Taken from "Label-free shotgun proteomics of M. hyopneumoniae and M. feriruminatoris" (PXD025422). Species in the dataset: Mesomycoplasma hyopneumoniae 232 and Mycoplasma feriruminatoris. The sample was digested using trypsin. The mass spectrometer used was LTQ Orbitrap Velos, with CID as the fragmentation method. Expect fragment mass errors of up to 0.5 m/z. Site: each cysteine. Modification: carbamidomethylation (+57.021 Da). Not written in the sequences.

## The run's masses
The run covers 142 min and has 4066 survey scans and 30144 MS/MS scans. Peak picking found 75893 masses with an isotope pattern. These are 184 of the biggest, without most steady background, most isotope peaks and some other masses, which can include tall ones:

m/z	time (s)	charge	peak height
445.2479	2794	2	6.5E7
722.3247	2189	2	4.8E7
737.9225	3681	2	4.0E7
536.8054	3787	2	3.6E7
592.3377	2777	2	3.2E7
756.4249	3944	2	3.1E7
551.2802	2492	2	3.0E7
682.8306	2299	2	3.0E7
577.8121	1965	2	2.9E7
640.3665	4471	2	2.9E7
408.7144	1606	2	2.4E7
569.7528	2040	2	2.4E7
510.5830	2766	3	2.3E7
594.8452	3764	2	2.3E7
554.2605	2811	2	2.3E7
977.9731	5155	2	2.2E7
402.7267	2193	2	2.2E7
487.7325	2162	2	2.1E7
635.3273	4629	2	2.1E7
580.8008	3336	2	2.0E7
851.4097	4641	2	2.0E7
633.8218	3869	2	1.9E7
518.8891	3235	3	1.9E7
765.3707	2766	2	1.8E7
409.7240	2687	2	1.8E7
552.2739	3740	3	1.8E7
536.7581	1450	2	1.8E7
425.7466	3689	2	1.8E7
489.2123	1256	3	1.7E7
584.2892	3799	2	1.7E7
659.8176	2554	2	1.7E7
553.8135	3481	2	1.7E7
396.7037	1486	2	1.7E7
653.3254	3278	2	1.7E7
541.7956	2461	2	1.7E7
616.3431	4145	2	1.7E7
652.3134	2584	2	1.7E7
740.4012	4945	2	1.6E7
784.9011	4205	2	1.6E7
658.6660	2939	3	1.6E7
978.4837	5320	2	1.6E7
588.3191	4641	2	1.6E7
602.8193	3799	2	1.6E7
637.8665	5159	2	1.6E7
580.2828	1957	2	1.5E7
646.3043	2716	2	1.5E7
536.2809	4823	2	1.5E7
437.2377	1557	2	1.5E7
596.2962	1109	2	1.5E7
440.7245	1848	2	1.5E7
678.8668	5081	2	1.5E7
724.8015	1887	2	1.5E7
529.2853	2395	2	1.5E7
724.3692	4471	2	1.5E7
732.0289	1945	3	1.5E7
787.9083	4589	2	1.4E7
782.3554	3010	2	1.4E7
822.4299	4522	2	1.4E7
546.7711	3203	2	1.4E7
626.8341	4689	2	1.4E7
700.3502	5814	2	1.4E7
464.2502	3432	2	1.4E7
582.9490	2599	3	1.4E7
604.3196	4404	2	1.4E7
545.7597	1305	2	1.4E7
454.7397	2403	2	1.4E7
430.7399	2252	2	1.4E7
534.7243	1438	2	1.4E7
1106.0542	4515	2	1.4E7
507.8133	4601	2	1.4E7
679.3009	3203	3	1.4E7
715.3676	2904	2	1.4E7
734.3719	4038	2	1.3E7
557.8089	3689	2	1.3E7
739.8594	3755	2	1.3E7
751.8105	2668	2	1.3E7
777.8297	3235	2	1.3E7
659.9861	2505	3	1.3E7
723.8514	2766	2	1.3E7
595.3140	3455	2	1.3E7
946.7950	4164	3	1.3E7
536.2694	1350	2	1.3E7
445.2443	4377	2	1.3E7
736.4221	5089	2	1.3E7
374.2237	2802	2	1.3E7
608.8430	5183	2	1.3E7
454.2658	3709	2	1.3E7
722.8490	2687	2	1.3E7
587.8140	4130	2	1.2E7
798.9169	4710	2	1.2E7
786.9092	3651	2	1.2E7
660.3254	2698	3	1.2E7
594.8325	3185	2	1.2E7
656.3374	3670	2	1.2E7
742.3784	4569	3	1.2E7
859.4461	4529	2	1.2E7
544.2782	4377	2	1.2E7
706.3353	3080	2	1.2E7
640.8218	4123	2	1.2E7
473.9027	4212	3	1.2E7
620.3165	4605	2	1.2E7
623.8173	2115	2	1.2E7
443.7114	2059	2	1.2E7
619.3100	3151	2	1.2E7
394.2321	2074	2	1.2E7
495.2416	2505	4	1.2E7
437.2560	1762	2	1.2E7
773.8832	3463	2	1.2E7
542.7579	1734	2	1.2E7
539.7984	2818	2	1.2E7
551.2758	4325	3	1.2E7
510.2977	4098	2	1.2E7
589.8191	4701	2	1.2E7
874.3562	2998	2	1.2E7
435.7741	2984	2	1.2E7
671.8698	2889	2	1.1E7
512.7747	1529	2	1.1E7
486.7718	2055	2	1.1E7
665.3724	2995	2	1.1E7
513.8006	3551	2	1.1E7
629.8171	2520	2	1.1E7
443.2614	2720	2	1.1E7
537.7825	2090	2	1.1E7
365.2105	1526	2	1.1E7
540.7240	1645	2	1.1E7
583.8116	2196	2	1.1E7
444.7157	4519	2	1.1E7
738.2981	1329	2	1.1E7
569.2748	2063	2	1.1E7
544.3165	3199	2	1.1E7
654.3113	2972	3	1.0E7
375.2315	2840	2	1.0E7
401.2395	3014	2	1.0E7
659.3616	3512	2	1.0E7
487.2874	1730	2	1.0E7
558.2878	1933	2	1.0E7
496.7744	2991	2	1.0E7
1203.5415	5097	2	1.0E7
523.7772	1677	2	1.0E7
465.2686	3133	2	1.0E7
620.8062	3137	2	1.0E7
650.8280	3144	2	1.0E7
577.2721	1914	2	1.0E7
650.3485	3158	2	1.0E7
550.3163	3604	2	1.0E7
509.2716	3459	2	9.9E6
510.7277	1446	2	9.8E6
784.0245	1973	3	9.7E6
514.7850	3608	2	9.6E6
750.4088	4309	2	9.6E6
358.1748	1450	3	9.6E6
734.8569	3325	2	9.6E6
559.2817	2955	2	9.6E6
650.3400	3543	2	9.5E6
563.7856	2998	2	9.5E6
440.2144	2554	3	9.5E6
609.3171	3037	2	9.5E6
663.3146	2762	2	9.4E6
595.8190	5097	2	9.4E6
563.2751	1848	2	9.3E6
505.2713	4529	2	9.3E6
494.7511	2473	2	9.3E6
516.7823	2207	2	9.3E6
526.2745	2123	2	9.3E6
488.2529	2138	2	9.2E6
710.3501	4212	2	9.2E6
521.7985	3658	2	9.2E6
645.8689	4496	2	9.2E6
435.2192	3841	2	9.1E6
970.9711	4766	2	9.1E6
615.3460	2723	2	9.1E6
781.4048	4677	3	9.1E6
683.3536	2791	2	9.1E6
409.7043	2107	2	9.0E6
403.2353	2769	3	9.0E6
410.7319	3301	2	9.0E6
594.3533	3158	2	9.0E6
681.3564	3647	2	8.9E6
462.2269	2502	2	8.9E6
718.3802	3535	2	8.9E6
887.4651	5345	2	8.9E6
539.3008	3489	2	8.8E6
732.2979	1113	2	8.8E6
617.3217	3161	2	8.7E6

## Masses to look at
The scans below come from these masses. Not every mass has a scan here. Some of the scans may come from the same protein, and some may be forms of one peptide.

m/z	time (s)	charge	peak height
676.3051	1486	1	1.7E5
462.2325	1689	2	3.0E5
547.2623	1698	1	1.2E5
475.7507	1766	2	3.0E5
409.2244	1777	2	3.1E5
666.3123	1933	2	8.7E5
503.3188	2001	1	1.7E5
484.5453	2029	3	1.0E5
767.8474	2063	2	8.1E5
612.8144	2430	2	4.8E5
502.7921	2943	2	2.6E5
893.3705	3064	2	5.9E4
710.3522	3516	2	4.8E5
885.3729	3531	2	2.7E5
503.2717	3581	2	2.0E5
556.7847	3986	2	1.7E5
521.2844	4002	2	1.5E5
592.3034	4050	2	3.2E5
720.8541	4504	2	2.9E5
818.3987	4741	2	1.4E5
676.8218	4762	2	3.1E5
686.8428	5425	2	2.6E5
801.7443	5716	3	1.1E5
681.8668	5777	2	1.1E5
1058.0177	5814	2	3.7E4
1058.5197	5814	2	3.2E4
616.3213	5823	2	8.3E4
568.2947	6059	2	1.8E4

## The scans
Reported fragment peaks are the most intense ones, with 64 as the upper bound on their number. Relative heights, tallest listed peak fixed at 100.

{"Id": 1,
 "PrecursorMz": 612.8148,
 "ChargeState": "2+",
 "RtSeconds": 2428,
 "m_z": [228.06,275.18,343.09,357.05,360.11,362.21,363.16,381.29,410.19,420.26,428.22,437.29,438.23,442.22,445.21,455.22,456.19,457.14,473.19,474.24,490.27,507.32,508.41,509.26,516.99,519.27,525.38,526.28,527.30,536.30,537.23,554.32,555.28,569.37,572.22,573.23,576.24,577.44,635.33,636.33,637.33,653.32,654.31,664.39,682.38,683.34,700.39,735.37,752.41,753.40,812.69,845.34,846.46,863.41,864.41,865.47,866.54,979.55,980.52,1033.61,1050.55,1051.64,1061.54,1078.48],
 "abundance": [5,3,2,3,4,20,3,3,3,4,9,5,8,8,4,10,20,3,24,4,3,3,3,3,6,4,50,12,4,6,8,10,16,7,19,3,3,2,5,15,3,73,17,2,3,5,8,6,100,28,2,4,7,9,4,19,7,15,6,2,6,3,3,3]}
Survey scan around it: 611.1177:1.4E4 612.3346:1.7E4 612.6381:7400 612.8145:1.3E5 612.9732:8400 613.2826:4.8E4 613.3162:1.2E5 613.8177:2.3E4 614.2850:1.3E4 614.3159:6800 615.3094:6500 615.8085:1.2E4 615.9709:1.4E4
Fragment annotation: 275.18 y2 | 362.21 y3 | 525.38 y4 | 653.32 y5 | 752.41 y6 | 865.47 y7 | 979.55 y8 | 490.27 y8++ | 569.37 y10++ | 360.11 b4 | 473.19 b5 | 572.22 b6 | 700.39 b7 | 863.41 b8 | 1078.48 b10 | 507.32 y4-H2O | 635.33 y5-H2O | 636.33 y5-NH3 | 735.37 y6-NH3 | 1033.61 y9-NH3 | 228.06 b3-H2O | 343.09 b4-NH3 | 455.22 b5-H2O | 456.19 b5-NH3 | 554.32 b6-H2O | 555.28 b6-NH3 | 682.38 b7-H2O | 683.34 b7-NH3 | 845.34 b8-H2O | 846.46 b8-NH3 | 1061.54 b10-NH3 | 445.21 a5 | 363.16 y3 iso1 | 457.14 b5-NH3 iso1 | 474.24 b5 iso1 | 526.28 y4 iso1 | 573.23 b6 iso1 | 637.33 y5-NH3 iso1 | 654.31 y5 iso1 | 753.40 y6 iso1 | 864.41 b8 iso1 | 866.54 y7 iso1 | 980.52 y8 iso1
Sequence: SSANLVQYSQK
Estimated probability: 99%

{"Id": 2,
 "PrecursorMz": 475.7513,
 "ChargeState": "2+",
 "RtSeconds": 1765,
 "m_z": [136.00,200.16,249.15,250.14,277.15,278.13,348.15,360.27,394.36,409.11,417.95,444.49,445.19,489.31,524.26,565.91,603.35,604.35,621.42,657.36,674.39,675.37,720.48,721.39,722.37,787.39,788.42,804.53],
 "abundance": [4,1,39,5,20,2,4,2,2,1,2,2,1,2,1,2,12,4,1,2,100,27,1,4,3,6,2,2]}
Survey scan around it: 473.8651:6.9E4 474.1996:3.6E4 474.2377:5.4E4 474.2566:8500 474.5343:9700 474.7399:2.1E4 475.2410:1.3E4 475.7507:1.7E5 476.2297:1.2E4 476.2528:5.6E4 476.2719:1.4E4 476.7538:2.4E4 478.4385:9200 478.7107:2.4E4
Fragment annotation: 360.27 y3 | 489.31 y4 | 603.35 y5 | 674.39 y6 | 277.15 b2 | 348.15 b3 | 249.15 a2 | 604.35 y5 iso1 | 675.37 y6 iso1
Sequence: YLANENVK
Estimated probability: 99%

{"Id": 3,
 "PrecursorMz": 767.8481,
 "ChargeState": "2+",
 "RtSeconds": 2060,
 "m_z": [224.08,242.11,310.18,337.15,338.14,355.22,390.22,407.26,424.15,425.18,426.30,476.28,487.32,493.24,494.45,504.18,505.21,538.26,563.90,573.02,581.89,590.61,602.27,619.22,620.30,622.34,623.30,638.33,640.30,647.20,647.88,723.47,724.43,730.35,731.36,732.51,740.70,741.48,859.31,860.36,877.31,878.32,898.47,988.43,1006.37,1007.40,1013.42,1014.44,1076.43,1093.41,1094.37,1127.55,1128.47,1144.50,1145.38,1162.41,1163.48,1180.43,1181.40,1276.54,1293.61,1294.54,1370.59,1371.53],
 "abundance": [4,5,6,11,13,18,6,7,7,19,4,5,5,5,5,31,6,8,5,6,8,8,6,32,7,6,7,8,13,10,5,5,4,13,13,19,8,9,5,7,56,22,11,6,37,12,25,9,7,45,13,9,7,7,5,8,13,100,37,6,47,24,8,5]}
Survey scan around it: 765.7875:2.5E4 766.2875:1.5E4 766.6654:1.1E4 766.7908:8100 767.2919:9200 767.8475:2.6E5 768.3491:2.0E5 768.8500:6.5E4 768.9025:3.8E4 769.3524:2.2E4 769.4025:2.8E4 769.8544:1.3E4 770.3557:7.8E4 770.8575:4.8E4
Fragment annotation: 390.22 y3 | 504.18 y4 | 619.22 y5 | 877.31 y7 | 1006.37 y8 | 1093.41 y9 | 1180.43 y10 | 590.61 y10++ | 1293.61 y11 | 647.20 y11++ | 242.11 b2 | 355.22 b3 | 602.27 y5-NH3 | 730.35 y6-H2O | 859.31 y7-H2O | 860.36 y7-NH3 | 988.43 y8-H2O | 1076.43 y9-NH3 | 1162.41 y10-H2O | 1163.48 y10-NH3 | 1276.54 y11-NH3 | 224.08 b2-H2O | 337.15 b3-H2O | 338.14 b3-NH3 | 424.15 b4-H2O | 425.18 b4-NH3 | 640.30 b6-H2O | 898.47 b8-H2O | 1013.42 b9-H2O | 1127.55 b10-H2O | 1370.59 b12-H2O | 426.30 b4-NH3 iso1 | 505.21 y4 iso1 | 620.30 y5 iso1 | 878.32 y7 iso1 | 1007.40 y8 iso1 | 1094.37 y9 iso1 | 1181.40 y10 iso1 | 1294.54 y11 iso1
Sequence: QLISSEEEDNNEK
Estimated probability: 99%

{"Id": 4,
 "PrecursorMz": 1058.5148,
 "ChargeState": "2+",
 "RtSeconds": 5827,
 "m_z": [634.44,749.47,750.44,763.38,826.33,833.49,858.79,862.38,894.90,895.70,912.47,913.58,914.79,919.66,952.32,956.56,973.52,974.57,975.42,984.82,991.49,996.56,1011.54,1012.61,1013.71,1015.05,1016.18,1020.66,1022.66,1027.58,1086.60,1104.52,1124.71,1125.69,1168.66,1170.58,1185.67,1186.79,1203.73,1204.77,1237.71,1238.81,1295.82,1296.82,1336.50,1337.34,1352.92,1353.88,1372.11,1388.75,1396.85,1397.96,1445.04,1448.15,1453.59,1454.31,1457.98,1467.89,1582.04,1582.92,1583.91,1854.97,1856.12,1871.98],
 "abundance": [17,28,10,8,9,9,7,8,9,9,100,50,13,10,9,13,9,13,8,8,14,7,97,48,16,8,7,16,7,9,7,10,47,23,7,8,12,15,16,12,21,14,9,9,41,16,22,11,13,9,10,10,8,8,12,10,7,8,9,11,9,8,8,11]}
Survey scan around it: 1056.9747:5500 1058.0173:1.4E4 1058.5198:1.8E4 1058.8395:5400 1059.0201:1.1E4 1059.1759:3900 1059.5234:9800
Fragment annotation: 634.44 y5 | 749.47 y6 | 912.47 y7 | 1011.54 y8 | 1124.71 y9 | 1237.71 y10 | 1352.92 y11 | 1467.89 y12 | 984.82 y17++ | 763.38 b7 | 991.49 b9 | 1104.52 b10 | 1203.73 b11 | 1871.98 b16 | 973.52 b9-H2O | 974.57 b9-NH3 | 1086.60 b10-H2O | 1185.67 b11-H2O | 750.44 y6 iso1 | 913.58 y7 iso1 | 975.42 b9-NH3 iso1 | 1012.61 y8 iso1 | 1125.69 y9 iso1 | 1204.77 b11 iso1 | 1238.81 y10 iso1 | 1353.88 y11 iso1
Sequence: FLGSENDDLLVYDLNYPK selected as M+1
Estimated probability: 99%

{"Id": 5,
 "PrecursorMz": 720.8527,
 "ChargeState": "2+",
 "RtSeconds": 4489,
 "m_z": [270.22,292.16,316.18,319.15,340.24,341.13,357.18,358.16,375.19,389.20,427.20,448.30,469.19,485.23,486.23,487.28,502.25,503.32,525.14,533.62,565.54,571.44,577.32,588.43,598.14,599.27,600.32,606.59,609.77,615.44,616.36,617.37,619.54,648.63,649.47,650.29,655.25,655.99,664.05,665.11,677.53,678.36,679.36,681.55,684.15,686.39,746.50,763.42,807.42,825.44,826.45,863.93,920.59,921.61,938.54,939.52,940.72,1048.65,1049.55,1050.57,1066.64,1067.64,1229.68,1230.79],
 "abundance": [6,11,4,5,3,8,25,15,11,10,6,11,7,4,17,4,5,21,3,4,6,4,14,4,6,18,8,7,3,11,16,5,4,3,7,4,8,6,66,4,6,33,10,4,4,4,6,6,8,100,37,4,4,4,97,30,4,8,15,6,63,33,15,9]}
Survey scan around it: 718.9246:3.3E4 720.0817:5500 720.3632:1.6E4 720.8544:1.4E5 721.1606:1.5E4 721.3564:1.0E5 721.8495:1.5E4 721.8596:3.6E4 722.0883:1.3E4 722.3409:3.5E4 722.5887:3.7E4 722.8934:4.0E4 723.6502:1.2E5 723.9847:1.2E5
Fragment annotation: 319.15 y3 | 448.30 y4 | 577.32 y5 | 678.36 y6 | 825.44 y7 | 938.54 y8 | 1066.64 y9 | 1229.68 y10 | 615.44 y10++ | 664.05 y11++ | 375.19 b3 | 503.32 b4 | 616.36 b5 | 763.42 b6 | 807.42 y7-H2O | 920.59 y8-H2O | 921.61 y8-NH3 | 1048.65 y9-H2O | 1049.55 y9-NH3 | 357.18 b3-H2O | 485.23 b4-H2O | 486.23 b4-NH3 | 599.27 b5-NH3 | 746.50 b6-NH3 | 588.43 a5 | 487.28 b4-NH3 iso1 | 600.32 b5-NH3 iso1 | 617.37 b5 iso1 | 679.36 y6 iso1 | 826.45 y7 iso1 | 939.52 y8 iso1 | 1050.57 y9-NH3 iso1 | 1067.64 y9 iso1 | 1230.79 y10 iso1
Sequence: NPYQIFTEEATK
Estimated probability: 99%

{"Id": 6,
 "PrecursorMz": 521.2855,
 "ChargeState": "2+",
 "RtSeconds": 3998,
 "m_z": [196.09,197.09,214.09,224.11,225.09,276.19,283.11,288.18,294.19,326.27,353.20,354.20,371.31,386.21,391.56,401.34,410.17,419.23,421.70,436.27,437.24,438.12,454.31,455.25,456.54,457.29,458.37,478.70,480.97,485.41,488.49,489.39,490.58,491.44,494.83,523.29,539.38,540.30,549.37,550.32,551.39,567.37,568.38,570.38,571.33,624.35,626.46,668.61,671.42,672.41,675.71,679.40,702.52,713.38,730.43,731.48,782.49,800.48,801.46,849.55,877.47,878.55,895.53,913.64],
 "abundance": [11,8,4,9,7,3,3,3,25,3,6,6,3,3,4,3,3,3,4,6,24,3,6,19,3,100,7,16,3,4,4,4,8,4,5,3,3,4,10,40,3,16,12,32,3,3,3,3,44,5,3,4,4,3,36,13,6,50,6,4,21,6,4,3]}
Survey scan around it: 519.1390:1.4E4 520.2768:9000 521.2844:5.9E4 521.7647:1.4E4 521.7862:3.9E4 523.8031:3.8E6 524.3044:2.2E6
Fragment annotation: 294.19 y2 | 457.29 y3 | 570.38 y4 | 671.42 y5 | 800.48 y6 | 913.64 y7 | 371.31 b3 | 276.19 y2-H2O | 782.49 y6-H2O | 224.11 b2-H2O | 353.20 b3-H2O | 454.31 b4-H2O | 455.25 b4-NH3 | 567.37 b5-H2O | 730.43 b6-H2O | 877.47 b7-H2O | 458.37 y3 iso1 | 571.33 y4 iso1 | 672.41 y5 iso1 | 731.48 b6-H2O iso1 | 801.46 y6 iso1
Sequence: QLETIYFK
Estimated probability: 99%

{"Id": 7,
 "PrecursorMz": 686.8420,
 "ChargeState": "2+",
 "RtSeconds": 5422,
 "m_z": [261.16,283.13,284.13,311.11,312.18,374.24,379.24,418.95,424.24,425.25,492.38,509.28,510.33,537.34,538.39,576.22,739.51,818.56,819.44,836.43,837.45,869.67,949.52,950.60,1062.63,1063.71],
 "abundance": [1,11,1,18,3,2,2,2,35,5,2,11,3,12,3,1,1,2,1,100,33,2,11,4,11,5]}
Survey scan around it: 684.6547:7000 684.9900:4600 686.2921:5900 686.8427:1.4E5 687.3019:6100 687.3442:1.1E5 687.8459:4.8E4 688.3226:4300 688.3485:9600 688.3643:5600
Fragment annotation: 261.16 y2 | 836.43 y7 | 949.52 y8 | 1062.63 y9 | 311.11 b2 | 424.24 b3 | 537.34 b4 | 283.13 a2 | 509.28 a4 | 425.25 b3 iso1 | 538.39 b4 iso1 | 837.45 y7 iso1 | 950.60 y8 iso1 | 1063.71 y9 iso1
Sequence: YFLIPTDFDNK
Estimated probability: 99%

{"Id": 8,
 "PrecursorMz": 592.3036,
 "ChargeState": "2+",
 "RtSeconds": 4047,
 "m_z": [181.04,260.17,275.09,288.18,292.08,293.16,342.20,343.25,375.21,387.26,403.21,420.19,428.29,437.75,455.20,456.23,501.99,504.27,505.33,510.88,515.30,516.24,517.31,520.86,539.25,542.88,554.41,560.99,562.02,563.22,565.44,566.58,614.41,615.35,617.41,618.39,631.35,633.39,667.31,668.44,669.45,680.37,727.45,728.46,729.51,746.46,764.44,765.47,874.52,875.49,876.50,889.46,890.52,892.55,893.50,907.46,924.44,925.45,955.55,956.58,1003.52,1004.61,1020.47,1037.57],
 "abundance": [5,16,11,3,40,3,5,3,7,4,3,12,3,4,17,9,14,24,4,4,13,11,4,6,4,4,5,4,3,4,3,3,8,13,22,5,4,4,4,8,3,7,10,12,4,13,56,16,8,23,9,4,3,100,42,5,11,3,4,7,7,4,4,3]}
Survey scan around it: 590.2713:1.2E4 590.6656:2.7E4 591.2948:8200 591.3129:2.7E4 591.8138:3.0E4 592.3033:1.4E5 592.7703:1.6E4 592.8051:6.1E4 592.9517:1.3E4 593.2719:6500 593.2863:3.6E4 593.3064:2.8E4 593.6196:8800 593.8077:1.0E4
Fragment annotation: 260.17 y2 | 375.21 y3 | 504.27 y4 | 617.41 y5 | 764.44 y6 | 892.55 y7 | 510.88 y8++ | 292.08 b2 | 420.19 b3 | 680.37 b5 | 924.44 b7 | 1037.57 b8 | 746.46 y6-H2O | 874.52 y7-H2O | 875.49 y7-NH3 | 1003.52 y8-NH3 | 501.99 y8-H2O++ | 275.09 b2-NH3 | 403.21 b3-NH3 | 907.46 b7-NH3 | 539.25 a4 | 505.33 y4 iso1 | 618.39 y5 iso1 | 765.47 y6 iso1 | 876.50 y7-NH3 iso1 | 893.50 y7 iso1 | 925.45 b7 iso1 | 1004.61 y8-NH3 iso1
Sequence: YQQFIEDLK
Estimated probability: 99%

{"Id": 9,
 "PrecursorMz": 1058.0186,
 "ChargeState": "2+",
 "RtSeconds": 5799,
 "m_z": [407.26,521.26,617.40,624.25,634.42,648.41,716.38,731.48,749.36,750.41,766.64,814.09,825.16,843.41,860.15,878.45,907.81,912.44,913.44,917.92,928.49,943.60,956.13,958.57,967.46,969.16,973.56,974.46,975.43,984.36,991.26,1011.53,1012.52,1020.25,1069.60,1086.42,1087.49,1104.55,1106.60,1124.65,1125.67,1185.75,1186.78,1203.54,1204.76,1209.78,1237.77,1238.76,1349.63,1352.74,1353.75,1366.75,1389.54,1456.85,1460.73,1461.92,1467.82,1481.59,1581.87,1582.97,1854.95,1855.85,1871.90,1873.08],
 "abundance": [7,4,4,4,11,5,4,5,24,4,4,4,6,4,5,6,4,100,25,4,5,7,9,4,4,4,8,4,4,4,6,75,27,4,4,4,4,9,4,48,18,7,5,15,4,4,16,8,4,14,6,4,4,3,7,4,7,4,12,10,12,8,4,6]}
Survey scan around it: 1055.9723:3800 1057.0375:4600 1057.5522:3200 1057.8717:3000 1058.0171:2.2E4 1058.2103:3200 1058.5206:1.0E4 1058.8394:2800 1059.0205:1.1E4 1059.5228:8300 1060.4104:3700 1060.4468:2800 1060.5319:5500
Fragment annotation: 407.26 y3 | 521.26 y4 | 634.42 y5 | 749.36 y6 | 912.44 y7 | 1011.53 y8 | 1124.65 y9 | 1237.77 y10 | 1352.74 y11 | 1467.82 y12 | 1581.87 y13 | 1854.95 y16 | 648.41 b6 | 878.45 b8 | 1104.55 b10 | 1203.54 b11 | 1366.75 b12 | 1481.59 b13 | 1871.90 b16 | 617.40 y5-NH3 | 731.48 y6-H2O | 1106.60 y9-H2O | 973.56 b9-H2O | 1087.49 b10-NH3 | 1185.75 b11-H2O | 1349.63 b12-NH3 | 750.41 y6 iso1 | 913.44 y7 iso1 | 1012.52 y8 iso1 | 1125.67 y9 iso1 | 1186.78 b11-H2O iso1 | 1238.76 y10 iso1 | 1353.75 y11 iso1 | 1582.97 y13 iso1 | 1855.85 y16 iso1
Sequence: FLGSENDDLLVYDLNYPK
Estimated probability: 99%

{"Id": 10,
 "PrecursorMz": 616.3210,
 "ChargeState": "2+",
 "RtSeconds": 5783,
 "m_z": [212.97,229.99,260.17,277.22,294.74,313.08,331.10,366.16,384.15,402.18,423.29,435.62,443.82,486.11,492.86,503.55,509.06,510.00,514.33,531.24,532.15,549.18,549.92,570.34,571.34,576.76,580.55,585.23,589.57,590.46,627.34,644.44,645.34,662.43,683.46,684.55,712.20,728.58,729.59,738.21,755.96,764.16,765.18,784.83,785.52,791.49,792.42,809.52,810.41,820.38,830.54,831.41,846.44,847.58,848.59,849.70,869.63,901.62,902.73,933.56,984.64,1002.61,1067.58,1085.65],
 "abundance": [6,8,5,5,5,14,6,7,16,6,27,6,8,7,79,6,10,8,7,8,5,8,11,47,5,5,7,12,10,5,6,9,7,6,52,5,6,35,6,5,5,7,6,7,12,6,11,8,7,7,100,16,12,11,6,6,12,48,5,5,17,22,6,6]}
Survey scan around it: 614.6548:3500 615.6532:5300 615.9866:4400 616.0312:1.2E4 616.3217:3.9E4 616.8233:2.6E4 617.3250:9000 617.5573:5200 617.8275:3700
Fragment annotation: 260.17 y2 | 423.29 y3 | 570.34 y4 | 683.46 y5 | 830.54 y6 | 901.62 y7 | 1002.61 y8 | 229.99 b2 | 331.10 b3 | 402.18 b4 | 549.18 b5 | 662.43 b6 | 809.52 b7 | 1085.65 b9 | 984.64 y8-H2O | 492.86 y8-H2O++ | 549.92 y9-H2O++ | 313.08 b3-H2O | 384.15 b4-H2O | 531.24 b5-H2O | 644.44 b6-H2O | 791.49 b7-H2O | 792.42 b7-NH3 | 1067.58 b9-H2O | 571.34 y4 iso1 | 684.55 y5 iso1 | 831.41 y6 iso1 | 902.73 y7 iso1
Sequence: DNTAFLFYLK
Estimated probability: 99%

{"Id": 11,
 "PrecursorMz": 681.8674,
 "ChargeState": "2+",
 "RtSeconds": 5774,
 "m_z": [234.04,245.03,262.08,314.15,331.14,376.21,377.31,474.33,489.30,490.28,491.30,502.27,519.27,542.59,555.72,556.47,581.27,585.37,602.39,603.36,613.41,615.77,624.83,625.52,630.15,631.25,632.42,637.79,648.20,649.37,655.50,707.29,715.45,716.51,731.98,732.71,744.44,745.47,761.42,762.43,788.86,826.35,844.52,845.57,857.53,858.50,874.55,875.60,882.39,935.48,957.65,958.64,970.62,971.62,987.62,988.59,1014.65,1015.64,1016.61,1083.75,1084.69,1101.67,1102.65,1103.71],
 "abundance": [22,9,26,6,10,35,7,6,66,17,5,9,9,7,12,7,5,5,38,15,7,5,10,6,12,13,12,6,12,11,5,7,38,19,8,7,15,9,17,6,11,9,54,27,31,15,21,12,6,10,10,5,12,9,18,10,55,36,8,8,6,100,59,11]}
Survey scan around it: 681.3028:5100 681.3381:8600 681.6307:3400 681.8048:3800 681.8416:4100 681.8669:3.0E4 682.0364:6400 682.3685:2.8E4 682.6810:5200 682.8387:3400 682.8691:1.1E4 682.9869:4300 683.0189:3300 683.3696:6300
Fragment annotation: 376.21 y3 | 489.30 y4 | 602.39 y5 | 715.45 y6 | 844.52 y7 | 957.65 y8 | 1014.65 y9 | 1101.67 y10 | 624.83 y11++ | 519.27 b5 | 648.20 b6 | 761.42 b7 | 874.55 b8 | 987.62 b9 | 585.37 y5-NH3 | 245.03 b2-NH3 | 331.14 b3-H2O | 502.27 b5-NH3 | 631.25 b6-NH3 | 744.44 b7-NH3 | 970.62 b9-NH3 | 234.04 a2 | 262.08 y2 or b2 | 377.31 y3 iso1 | 490.28 y4 iso1 | 603.36 y5 iso1 | 716.51 y6 iso1 | 745.47 b7-NH3 iso1 | 762.43 b7 iso1 | 845.57 y7 iso1 | 875.60 b8 iso1 | 958.64 y8 iso1 | 971.62 b9-NH3 iso1 | 988.59 b9 iso1 | 1015.64 y9 iso1 | 1102.65 y10 iso1
Sequence: NFSGLELLLNDK
Estimated probability: 99%

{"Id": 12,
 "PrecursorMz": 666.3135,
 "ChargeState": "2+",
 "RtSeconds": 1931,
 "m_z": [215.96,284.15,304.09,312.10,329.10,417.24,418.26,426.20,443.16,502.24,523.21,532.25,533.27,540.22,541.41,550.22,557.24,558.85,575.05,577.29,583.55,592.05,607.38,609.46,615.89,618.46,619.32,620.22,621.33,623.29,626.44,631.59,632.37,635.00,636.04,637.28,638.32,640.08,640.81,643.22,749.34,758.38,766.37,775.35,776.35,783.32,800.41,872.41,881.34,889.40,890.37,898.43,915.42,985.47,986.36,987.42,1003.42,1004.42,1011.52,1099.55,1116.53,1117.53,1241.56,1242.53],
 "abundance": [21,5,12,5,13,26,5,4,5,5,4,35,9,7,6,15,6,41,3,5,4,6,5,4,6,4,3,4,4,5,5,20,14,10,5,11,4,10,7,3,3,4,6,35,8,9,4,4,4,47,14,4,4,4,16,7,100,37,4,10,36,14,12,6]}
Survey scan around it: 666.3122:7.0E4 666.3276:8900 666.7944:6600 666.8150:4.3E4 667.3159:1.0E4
Fragment annotation: 304.09 y2 | 417.24 y3 | 532.25 y4 | 775.35 y6 | 889.40 y7 | 1003.42 y8 | 502.24 y8++ | 1116.53 y9 | 558.85 y9++ | 615.89 y10++ | 215.96 b2 | 329.10 b3 | 443.16 b4 | 557.24 b5 | 800.41 b7 | 915.42 b8 | 758.38 y6-NH3 | 872.41 y7-NH3 | 985.47 y8-H2O | 986.36 y8-NH3 | 1099.55 y9-NH3 | 312.10 b3-NH3 | 426.20 b4-NH3 | 540.22 b5-NH3 | 783.32 b7-NH3 | 898.43 b8-NH3 | 1011.52 b9-NH3 | 418.26 y3 iso1 | 533.27 y4 iso1 | 776.35 y6 iso1 | 890.37 y7 iso1 | 987.42 y8-NH3 iso1 | 1004.42 y8 iso1 | 1117.53 y9 iso1
Sequence: TNINNNEDLER
Estimated probability: 99%

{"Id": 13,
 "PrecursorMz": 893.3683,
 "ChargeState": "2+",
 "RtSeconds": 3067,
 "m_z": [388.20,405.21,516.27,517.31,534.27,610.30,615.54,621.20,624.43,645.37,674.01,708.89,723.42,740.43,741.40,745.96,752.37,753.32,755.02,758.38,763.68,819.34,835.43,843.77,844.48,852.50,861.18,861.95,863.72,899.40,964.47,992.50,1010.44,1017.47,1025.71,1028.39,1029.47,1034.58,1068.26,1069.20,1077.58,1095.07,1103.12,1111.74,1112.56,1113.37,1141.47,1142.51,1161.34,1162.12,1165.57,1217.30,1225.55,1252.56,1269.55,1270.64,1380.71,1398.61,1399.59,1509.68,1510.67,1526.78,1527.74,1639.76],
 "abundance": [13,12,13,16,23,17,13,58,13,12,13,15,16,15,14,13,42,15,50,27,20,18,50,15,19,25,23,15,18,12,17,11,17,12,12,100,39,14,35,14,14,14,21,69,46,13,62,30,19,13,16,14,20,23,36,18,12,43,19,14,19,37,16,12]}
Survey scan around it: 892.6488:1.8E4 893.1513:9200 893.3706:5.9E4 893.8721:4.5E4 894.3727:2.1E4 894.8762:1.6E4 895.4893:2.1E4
Fragment annotation: 405.21 y3 | 534.27 y4 | 621.20 y5 | 752.37 y6 | 899.40 y7 | 1028.39 y8 | 1141.47 y9 | 1269.55 y10 | 1398.61 y11 | 1526.78 y12 | 388.20 b3 | 517.31 b4 | 645.37 b5 | 758.38 b6 | 1034.58 b8 | 1165.57 b9 | 1252.56 b10 | 1510.67 b12 | 1639.76 b13 | 516.27 y4-H2O | 1010.44 y8-H2O | 1509.68 y12-NH3 | 755.02 y12-H2O++ | 740.43 b6-H2O | 1017.47 b8-NH3 | 753.32 y6 iso1 | 1029.47 y8 iso1 | 1142.51 y9 iso1 | 1270.64 y10 iso1 | 1399.59 y11 iso1 | 1527.74 y12 iso1
Sequence: MQQEQLEM[Oxidation]MSEEEK
Estimated probability: 99%

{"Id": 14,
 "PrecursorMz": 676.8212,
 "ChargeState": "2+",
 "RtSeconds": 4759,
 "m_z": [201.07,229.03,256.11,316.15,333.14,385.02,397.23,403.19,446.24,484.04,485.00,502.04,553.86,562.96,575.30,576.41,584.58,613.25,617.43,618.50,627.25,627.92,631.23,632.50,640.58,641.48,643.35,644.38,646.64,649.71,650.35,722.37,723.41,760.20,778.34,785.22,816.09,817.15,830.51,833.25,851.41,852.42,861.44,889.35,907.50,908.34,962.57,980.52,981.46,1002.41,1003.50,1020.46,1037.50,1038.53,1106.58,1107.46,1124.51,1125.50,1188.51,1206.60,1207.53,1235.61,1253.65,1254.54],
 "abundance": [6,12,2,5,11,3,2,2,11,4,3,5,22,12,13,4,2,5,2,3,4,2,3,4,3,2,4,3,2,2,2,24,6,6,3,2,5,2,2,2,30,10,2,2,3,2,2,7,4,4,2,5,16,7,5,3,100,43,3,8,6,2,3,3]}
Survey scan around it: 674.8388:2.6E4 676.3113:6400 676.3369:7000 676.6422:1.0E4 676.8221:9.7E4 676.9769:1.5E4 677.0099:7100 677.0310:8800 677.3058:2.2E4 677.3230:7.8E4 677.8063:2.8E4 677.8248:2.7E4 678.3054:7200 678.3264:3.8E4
Fragment annotation: 333.14 y2 | 446.24 y3 | 575.30 y4 | 722.37 y5 | 851.41 y6 | 980.52 y7 | 1037.50 y8 | 1124.51 y9 | 562.96 y9++ | 1253.65 y10 | 627.25 y10++ | 229.03 b2 | 631.23 b6 | 778.34 b7 | 907.50 b8 | 1206.60 b10 | 1106.58 y9-H2O | 553.86 y9-H2O++ | 1235.61 y10-H2O | 613.25 b6-H2O | 889.35 b8-H2O | 1002.41 b9-H2O | 1188.51 b10-H2O | 201.07 a2 | 576.41 y4 iso1 | 723.41 y5 iso1 | 852.42 y6 iso1 | 908.34 b8 iso1 | 981.46 y7 iso1 | 1003.50 b9-H2O iso1 | 1038.53 y8 iso1 | 1125.50 y9 iso1 | 1207.53 b10 iso1 | 1254.54 y10 iso1
Sequence: VESGEEFELWK
Estimated probability: 99%

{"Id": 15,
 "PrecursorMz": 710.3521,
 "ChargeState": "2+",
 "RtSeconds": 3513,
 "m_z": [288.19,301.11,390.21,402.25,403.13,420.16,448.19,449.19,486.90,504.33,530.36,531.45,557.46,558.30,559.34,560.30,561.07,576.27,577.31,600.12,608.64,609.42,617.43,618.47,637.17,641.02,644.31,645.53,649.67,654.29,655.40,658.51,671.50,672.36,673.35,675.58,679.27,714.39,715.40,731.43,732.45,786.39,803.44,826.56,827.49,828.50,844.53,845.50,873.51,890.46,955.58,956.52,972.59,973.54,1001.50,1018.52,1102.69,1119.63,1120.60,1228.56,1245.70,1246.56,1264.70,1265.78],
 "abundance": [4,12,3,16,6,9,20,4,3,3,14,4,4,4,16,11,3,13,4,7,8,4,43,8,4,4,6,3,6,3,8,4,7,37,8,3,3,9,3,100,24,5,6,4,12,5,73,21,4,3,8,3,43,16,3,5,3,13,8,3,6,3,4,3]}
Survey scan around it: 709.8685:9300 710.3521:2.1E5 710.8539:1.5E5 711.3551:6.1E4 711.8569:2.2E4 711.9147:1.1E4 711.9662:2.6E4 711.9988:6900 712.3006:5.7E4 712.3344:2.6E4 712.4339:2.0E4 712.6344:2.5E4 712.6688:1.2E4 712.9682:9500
Fragment annotation: 288.19 y2 | 402.25 y3 | 530.36 y4 | 617.43 y5 | 731.43 y6 | 844.53 y7 | 972.59 y8 | 486.90 y8++ | 1119.63 y9 | 301.11 b3 | 448.19 b4 | 576.27 b5 | 803.44 b7 | 890.46 b8 | 1018.52 b9 | 1245.70 b11 | 714.39 y6-NH3 | 826.56 y7-H2O | 827.49 y7-NH3 | 955.58 y8-NH3 | 1102.69 y9-NH3 | 558.30 b5-H2O | 559.34 b5-NH3 | 671.50 b6-H2O | 672.36 b6-NH3 | 786.39 b7-NH3 | 873.51 b8-NH3 | 1001.50 b9-NH3 | 1228.56 b11-NH3 | 420.16 a4 | 403.13 y3 iso1 | 449.19 b4 iso1 | 531.45 y4 iso1 | 577.31 b5 iso1 | 618.47 y5 iso1 | 673.35 b6-NH3 iso1 | 715.40 y6-NH3 iso1 | 732.45 y6 iso1 | 828.50 y7-NH3 iso1 | 845.50 y7 iso1 | 956.52 y8-NH3 iso1 | 973.54 y8 iso1 | 1120.60 y9 iso1 | 1246.56 b11 iso1
Sequence: DANFQINSQNLR
Estimated probability: 99%

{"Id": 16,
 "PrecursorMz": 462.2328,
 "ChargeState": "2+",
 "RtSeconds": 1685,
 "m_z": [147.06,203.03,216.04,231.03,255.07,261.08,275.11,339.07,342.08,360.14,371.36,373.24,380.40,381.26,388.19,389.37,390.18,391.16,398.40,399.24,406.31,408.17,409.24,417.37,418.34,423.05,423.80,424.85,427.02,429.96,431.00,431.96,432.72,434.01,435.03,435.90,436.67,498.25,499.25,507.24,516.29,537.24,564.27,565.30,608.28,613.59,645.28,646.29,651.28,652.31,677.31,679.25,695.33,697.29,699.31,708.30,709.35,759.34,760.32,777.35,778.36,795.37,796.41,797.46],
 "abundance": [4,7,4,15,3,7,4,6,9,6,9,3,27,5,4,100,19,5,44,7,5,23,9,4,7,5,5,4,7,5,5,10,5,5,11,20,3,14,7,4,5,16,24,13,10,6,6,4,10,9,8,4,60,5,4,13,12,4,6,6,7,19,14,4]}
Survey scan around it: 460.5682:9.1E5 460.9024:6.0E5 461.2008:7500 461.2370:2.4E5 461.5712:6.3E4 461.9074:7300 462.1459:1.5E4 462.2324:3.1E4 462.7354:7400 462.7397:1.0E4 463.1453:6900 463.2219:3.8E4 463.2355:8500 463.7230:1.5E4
Fragment annotation: 147.06 y1 | 261.08 y2 | 408.17 y3 | 507.24 y4 | 564.27 y5 | 651.28 y6 | 708.30 y7 | 795.37 y8 | 398.40 y8++ | 216.04 b3 | 360.14 b5 | 516.29 b7 | 778.36 y8-NH3 | 389.37 y8-H2O++ | 255.07 b4-H2O | 342.08 b5-H2O | 498.25 b7-H2O | 645.28 b8-H2O | 759.34 b9-H2O | 760.32 b9-NH3 | 409.24 y3 iso1
Sequence: GASGSGVFNK
Estimated probability: 99%

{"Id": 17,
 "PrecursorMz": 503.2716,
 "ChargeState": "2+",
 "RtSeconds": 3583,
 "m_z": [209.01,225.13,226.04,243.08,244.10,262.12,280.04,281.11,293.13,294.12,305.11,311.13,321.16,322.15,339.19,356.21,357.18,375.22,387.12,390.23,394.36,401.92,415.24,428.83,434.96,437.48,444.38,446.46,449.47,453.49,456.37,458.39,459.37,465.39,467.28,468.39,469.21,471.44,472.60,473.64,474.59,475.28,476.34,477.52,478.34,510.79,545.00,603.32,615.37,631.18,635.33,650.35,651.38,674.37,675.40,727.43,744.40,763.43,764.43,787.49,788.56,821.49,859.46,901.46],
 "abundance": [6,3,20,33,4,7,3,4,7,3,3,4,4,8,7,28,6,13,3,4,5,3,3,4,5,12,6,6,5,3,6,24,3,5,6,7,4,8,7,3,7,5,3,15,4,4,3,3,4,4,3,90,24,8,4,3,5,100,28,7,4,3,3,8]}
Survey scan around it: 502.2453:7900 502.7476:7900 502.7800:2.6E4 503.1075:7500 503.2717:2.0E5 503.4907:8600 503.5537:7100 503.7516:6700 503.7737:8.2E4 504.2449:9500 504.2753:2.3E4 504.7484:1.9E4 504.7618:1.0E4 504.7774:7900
Fragment annotation: 262.12 y2 | 375.22 y3 | 650.35 y5 | 763.43 y6 | 243.08 b2 | 356.21 b3 | 744.40 b6 | 859.46 b7 | 437.48 y7-H2O++ | 225.13 b2-H2O | 226.04 b2-NH3 | 339.19 b3-NH3 | 727.43 b6-NH3 | 475.28 a4 | 603.32 a5 | 651.38 y5 iso1 | 764.43 y6 iso1
Sequence: NQIFQLDK
Estimated probability: 95%

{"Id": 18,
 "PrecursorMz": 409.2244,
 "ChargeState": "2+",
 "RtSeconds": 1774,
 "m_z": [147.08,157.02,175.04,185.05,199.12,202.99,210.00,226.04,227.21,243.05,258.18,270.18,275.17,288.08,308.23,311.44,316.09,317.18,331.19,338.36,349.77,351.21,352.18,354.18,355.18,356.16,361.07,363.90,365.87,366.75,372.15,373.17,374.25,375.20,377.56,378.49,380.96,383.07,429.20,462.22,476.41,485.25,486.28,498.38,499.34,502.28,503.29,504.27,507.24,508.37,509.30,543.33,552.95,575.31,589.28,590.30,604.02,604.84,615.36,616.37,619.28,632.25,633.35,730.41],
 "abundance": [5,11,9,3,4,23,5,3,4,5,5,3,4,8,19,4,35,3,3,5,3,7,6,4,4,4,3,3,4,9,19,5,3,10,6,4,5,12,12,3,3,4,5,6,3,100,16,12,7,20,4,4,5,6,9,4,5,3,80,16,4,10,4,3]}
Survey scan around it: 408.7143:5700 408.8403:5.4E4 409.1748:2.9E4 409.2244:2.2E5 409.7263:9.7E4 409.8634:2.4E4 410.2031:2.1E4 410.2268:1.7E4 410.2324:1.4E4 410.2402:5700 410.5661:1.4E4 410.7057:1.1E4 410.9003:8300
Fragment annotation: 147.08 y1 | 275.17 y2 | 502.28 y4 | 615.36 y5 | 308.23 y5++ | 730.41 y6 | 202.99 b2 | 316.09 b3 | 429.20 b4 | 543.33 b5 | 372.15 y3-NH3 | 485.25 y4-NH3 | 185.05 b2-H2O | 175.04 a2 | 288.08 a3 | 373.17 y3-NH3 iso1 | 503.29 y4 iso1 | 616.37 y5 iso1
Sequence: SDILNQK
Estimated probability: 90%

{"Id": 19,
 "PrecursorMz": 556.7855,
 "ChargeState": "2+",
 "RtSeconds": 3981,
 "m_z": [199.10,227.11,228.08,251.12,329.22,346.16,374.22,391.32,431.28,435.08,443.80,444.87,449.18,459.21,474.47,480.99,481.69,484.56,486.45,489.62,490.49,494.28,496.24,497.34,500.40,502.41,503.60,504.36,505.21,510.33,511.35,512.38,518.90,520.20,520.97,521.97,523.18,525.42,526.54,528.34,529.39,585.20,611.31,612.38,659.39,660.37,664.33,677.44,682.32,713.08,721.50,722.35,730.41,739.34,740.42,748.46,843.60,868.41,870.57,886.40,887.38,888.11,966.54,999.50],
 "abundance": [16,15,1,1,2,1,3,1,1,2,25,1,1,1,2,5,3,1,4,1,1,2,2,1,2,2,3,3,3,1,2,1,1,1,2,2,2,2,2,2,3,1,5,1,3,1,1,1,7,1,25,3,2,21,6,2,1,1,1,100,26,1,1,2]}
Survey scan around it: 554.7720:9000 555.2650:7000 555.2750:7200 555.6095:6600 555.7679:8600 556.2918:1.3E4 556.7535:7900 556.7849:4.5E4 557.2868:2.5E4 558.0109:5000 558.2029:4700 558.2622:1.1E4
Fragment annotation: 496.24 y4 | 611.31 y5 | 682.32 y6 | 739.34 y7 | 886.40 y8 | 443.80 y8++ | 227.11 b2 | 374.22 b3 | 199.10 a2 | 612.38 y5 iso1 | 740.42 y7 iso1 | 887.38 y8 iso1
Sequence: LIFGADYADK
Estimated probability: 99%

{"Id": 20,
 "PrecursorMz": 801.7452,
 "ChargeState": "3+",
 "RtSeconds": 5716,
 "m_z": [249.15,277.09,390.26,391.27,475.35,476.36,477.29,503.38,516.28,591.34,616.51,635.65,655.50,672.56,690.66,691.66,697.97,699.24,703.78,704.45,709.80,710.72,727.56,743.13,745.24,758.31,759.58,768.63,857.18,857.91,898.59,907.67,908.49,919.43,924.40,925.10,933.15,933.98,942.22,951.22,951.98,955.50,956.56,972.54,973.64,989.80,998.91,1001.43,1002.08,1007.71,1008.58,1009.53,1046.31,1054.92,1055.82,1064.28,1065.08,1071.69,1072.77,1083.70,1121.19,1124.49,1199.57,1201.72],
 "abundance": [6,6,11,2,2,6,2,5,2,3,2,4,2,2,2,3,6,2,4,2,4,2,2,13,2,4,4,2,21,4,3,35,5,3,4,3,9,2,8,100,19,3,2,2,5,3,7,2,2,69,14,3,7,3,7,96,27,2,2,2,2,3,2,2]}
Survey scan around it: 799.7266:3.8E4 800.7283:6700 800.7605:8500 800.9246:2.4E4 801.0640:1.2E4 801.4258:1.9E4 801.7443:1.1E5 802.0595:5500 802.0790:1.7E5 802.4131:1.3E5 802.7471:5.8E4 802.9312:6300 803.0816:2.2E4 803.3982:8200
Fragment annotation: 476.36 y4 | 591.34 y5 | 955.50 y8 | 743.13 y12++ | 857.18 y14++ | 907.67 y15++ | 951.22 y16++ | 1007.71 y17++ | 1064.28 y18++ | 277.09 b2 | 390.26 b3 | 503.38 b4 | 919.43 b8 | 942.22 y16-H2O++ | 249.15 a2 | 391.27 b3 iso1 | 477.29 y4 iso1 | 956.56 y8 iso1
Sequence: YIILSTLDSQWQNHIDTIDK
Estimated probability: 99%

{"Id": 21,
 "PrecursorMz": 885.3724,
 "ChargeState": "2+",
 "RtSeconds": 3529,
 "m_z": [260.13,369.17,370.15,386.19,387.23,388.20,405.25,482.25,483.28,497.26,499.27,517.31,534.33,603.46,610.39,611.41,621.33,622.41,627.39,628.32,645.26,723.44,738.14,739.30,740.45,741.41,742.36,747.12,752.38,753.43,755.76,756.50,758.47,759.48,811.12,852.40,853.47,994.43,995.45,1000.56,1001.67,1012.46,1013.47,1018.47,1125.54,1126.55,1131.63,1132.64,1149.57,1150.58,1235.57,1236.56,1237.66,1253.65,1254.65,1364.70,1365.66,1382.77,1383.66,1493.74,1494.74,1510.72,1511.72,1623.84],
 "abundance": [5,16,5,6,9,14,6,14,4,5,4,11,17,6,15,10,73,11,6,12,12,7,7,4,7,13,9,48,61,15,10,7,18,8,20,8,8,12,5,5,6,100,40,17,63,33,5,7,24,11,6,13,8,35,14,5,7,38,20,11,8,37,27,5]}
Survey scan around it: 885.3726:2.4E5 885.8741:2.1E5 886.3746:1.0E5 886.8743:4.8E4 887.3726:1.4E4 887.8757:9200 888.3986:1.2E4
Relative to scan 13, the neutral mass is about 15.99 Da lighter. The peaks in common include scan 13's b3, b4, b5, b6, y3, y4, y5 and y6. Moved by the same mass: that scan's b8 to 1018.47, b9 to 1149.57, b10 to 1236.56, b13 to 1623.84, y8 to 1012.46.
Fragment annotation: 405.25 y3 | 534.33 y4 | 621.33 y5 | 752.38 y6 | 1012.46 y8 | 1125.54 y9 | 1253.65 y10 | 1382.77 y11 | 1510.72 y12 | 755.76 y12++ | 260.13 b2 | 388.20 b3 | 517.31 b4 | 645.26 b5 | 758.47 b6 | 1018.47 b8 | 1149.57 b9 | 1236.56 b10 | 1623.84 b13 | 387.23 y3-H2O | 603.46 y5-H2O | 994.43 y8-H2O | 1235.57 y10-H2O | 1364.70 y11-H2O | 1493.74 y12-NH3 | 747.12 y12-H2O++ | 811.12 y13-H2O++ | 499.27 b4-H2O | 628.32 b5-NH3 | 740.45 b6-H2O | 741.41 b6-NH3 | 1000.56 b8-H2O | 1131.63 b9-H2O | 1132.64 b9-NH3 | 622.41 y5 iso1 | 753.43 y6 iso1 | 759.48 b6 iso1 | 1013.47 y8 iso1 | 1126.55 y9 iso1 | 1150.58 b9 iso1 | 1237.66 b10 iso1 | 1254.65 y10 iso1 | 1383.66 y11 iso1 | 1511.72 y12 iso1
Sequence: MQQEQLEMMSEEEK
Estimated probability: 99%

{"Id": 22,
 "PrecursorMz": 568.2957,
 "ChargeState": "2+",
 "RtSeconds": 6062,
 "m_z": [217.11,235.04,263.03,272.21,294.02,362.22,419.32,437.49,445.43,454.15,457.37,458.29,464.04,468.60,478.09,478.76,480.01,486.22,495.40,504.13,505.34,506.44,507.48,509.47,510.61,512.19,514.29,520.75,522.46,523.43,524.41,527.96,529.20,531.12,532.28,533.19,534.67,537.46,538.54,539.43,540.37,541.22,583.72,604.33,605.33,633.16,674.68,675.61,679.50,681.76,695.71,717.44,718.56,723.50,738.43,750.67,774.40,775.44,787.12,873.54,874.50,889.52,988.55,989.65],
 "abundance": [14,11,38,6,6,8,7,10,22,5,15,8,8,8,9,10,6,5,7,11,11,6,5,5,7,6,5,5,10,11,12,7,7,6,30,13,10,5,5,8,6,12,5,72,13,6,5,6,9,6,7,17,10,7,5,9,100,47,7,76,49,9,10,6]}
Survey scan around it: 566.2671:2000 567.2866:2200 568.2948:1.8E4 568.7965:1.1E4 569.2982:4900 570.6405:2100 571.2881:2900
Fragment annotation: 457.37 y3 | 604.33 y4 | 717.44 y5 | 774.40 y6 | 873.54 y7 | 437.49 y7++ | 988.55 y8 | 263.03 b2 | 362.22 b3 | 419.32 b4 | 532.28 b5 | 679.50 b6 | 514.29 b5-H2O | 235.04 a2 | 533.19 b5 iso1 | 605.33 y4 iso1 | 718.56 y5 iso1 | 775.44 y6 iso1 | 874.50 y7 iso1 | 989.65 y8 iso1
Sequence: FDVGIFYFK
Estimated probability: 99%

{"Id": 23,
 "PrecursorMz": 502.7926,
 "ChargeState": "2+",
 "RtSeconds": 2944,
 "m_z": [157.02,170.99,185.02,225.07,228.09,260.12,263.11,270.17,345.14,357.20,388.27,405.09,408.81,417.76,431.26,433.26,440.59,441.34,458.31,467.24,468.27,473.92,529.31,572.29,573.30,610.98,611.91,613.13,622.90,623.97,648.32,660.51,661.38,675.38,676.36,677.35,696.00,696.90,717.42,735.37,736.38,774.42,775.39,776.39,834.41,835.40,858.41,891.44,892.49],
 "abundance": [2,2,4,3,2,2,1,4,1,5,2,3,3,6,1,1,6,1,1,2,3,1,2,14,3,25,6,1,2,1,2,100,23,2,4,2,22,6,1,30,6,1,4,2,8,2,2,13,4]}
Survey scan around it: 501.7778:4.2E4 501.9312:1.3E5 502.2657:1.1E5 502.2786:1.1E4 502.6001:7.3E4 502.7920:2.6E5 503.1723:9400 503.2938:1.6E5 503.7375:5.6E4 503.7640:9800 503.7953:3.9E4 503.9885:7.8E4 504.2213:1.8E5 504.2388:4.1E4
Fragment annotation: 260.12 y2 | 357.20 y3 | 572.29 y5 | 735.37 y6 | 834.41 y7 | 417.76 y7++ | 891.44 y8 | 270.17 b3 | 468.27 y4-NH3 | 408.81 y7-H2O++ | 573.30 y5 iso1 | 736.38 y6 iso1 | 835.40 y7 iso1 | 892.49 y8 iso1
Sequence: IGVYSQPLK
Estimated probability: 99%

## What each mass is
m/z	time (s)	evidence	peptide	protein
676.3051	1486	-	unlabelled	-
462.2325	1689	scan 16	GASGSGVFNK	Uncharacterized protein (A0A223MAQ0)
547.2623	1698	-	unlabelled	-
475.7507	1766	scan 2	YLANENVK	Uncharacterized protein (A0A223MAQ0)
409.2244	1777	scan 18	SDILNQK	Uncharacterized protein (A0A223MAQ0)
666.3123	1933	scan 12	TNINNNEDLER	secA
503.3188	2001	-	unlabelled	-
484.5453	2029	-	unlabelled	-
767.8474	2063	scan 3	QLISSEEEDNNEK	secA
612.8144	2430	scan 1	SSANLVQYSQK	secA
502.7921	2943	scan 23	IGVYSQPLK	Uncharacterized protein (A0A223MAQ0)
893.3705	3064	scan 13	MQQEQLEM[Oxidation]MSEEEK	secA
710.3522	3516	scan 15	DANFQINSQNLR	Uncharacterized protein (A0A223MAQ0)
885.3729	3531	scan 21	MQQEQLEMMSEEEK	secA
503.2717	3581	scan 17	NQIFQLDK	Uncharacterized protein (A0A223MAQ0)
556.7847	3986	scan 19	LIFGADYADK	secA
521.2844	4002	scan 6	QLETIYFK	secA
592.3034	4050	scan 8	YQQFIEDLK	Uncharacterized protein (A0A223MAQ0)
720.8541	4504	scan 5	NPYQIFTEEATK	secA
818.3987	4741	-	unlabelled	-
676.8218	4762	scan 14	VESGEEFELWK	secA
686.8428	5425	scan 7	YFLIPTDFDNK	Uncharacterized protein (A0A223MAQ0)
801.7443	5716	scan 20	YIILSTLDSQWQNHIDTIDK	secA
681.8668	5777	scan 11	NFSGLELLLNDK	Uncharacterized protein (A0A223MAQ0)
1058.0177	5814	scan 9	FLGSENDDLLVYDLNYPK	Uncharacterized protein (A0A223MAQ0)
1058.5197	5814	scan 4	FLGSENDDLLVYDLNYPK selected as M+1	Uncharacterized protein (A0A223MAQ0)
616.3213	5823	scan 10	DNTAFLFYLK	Uncharacterized protein (A0A223MAQ0)
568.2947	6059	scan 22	FDVGIFYFK	Uncharacterized protein (A0A223MAQ0)

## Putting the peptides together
- Scans 1, 3, 5, 6, 12, 13, 14, 19, 20 and 21: 9 peptides of Protein translocase subunit SecA (secA, Q601A7, Mesomycoplasma hyopneumoniae). These scans cover residues 686-693, 713-732, 735-757, 845-855, 880-893 and 936-969 of its 983 residues.
- Scans 2, 4, 7, 8, 9, 10, 11, 15, 16, 17, 18, 22 and 23: 12 peptides of Uncharacterized protein (CIB43_00745, A0A223MAQ0, Mesomycoplasma hyopneumoniae). These scans cover residues 38-49, 140-157, 170-176, 186-202, 249-260, 284-293, 319-329, 331-348, 467-476 and 544-551 of its 557 residues.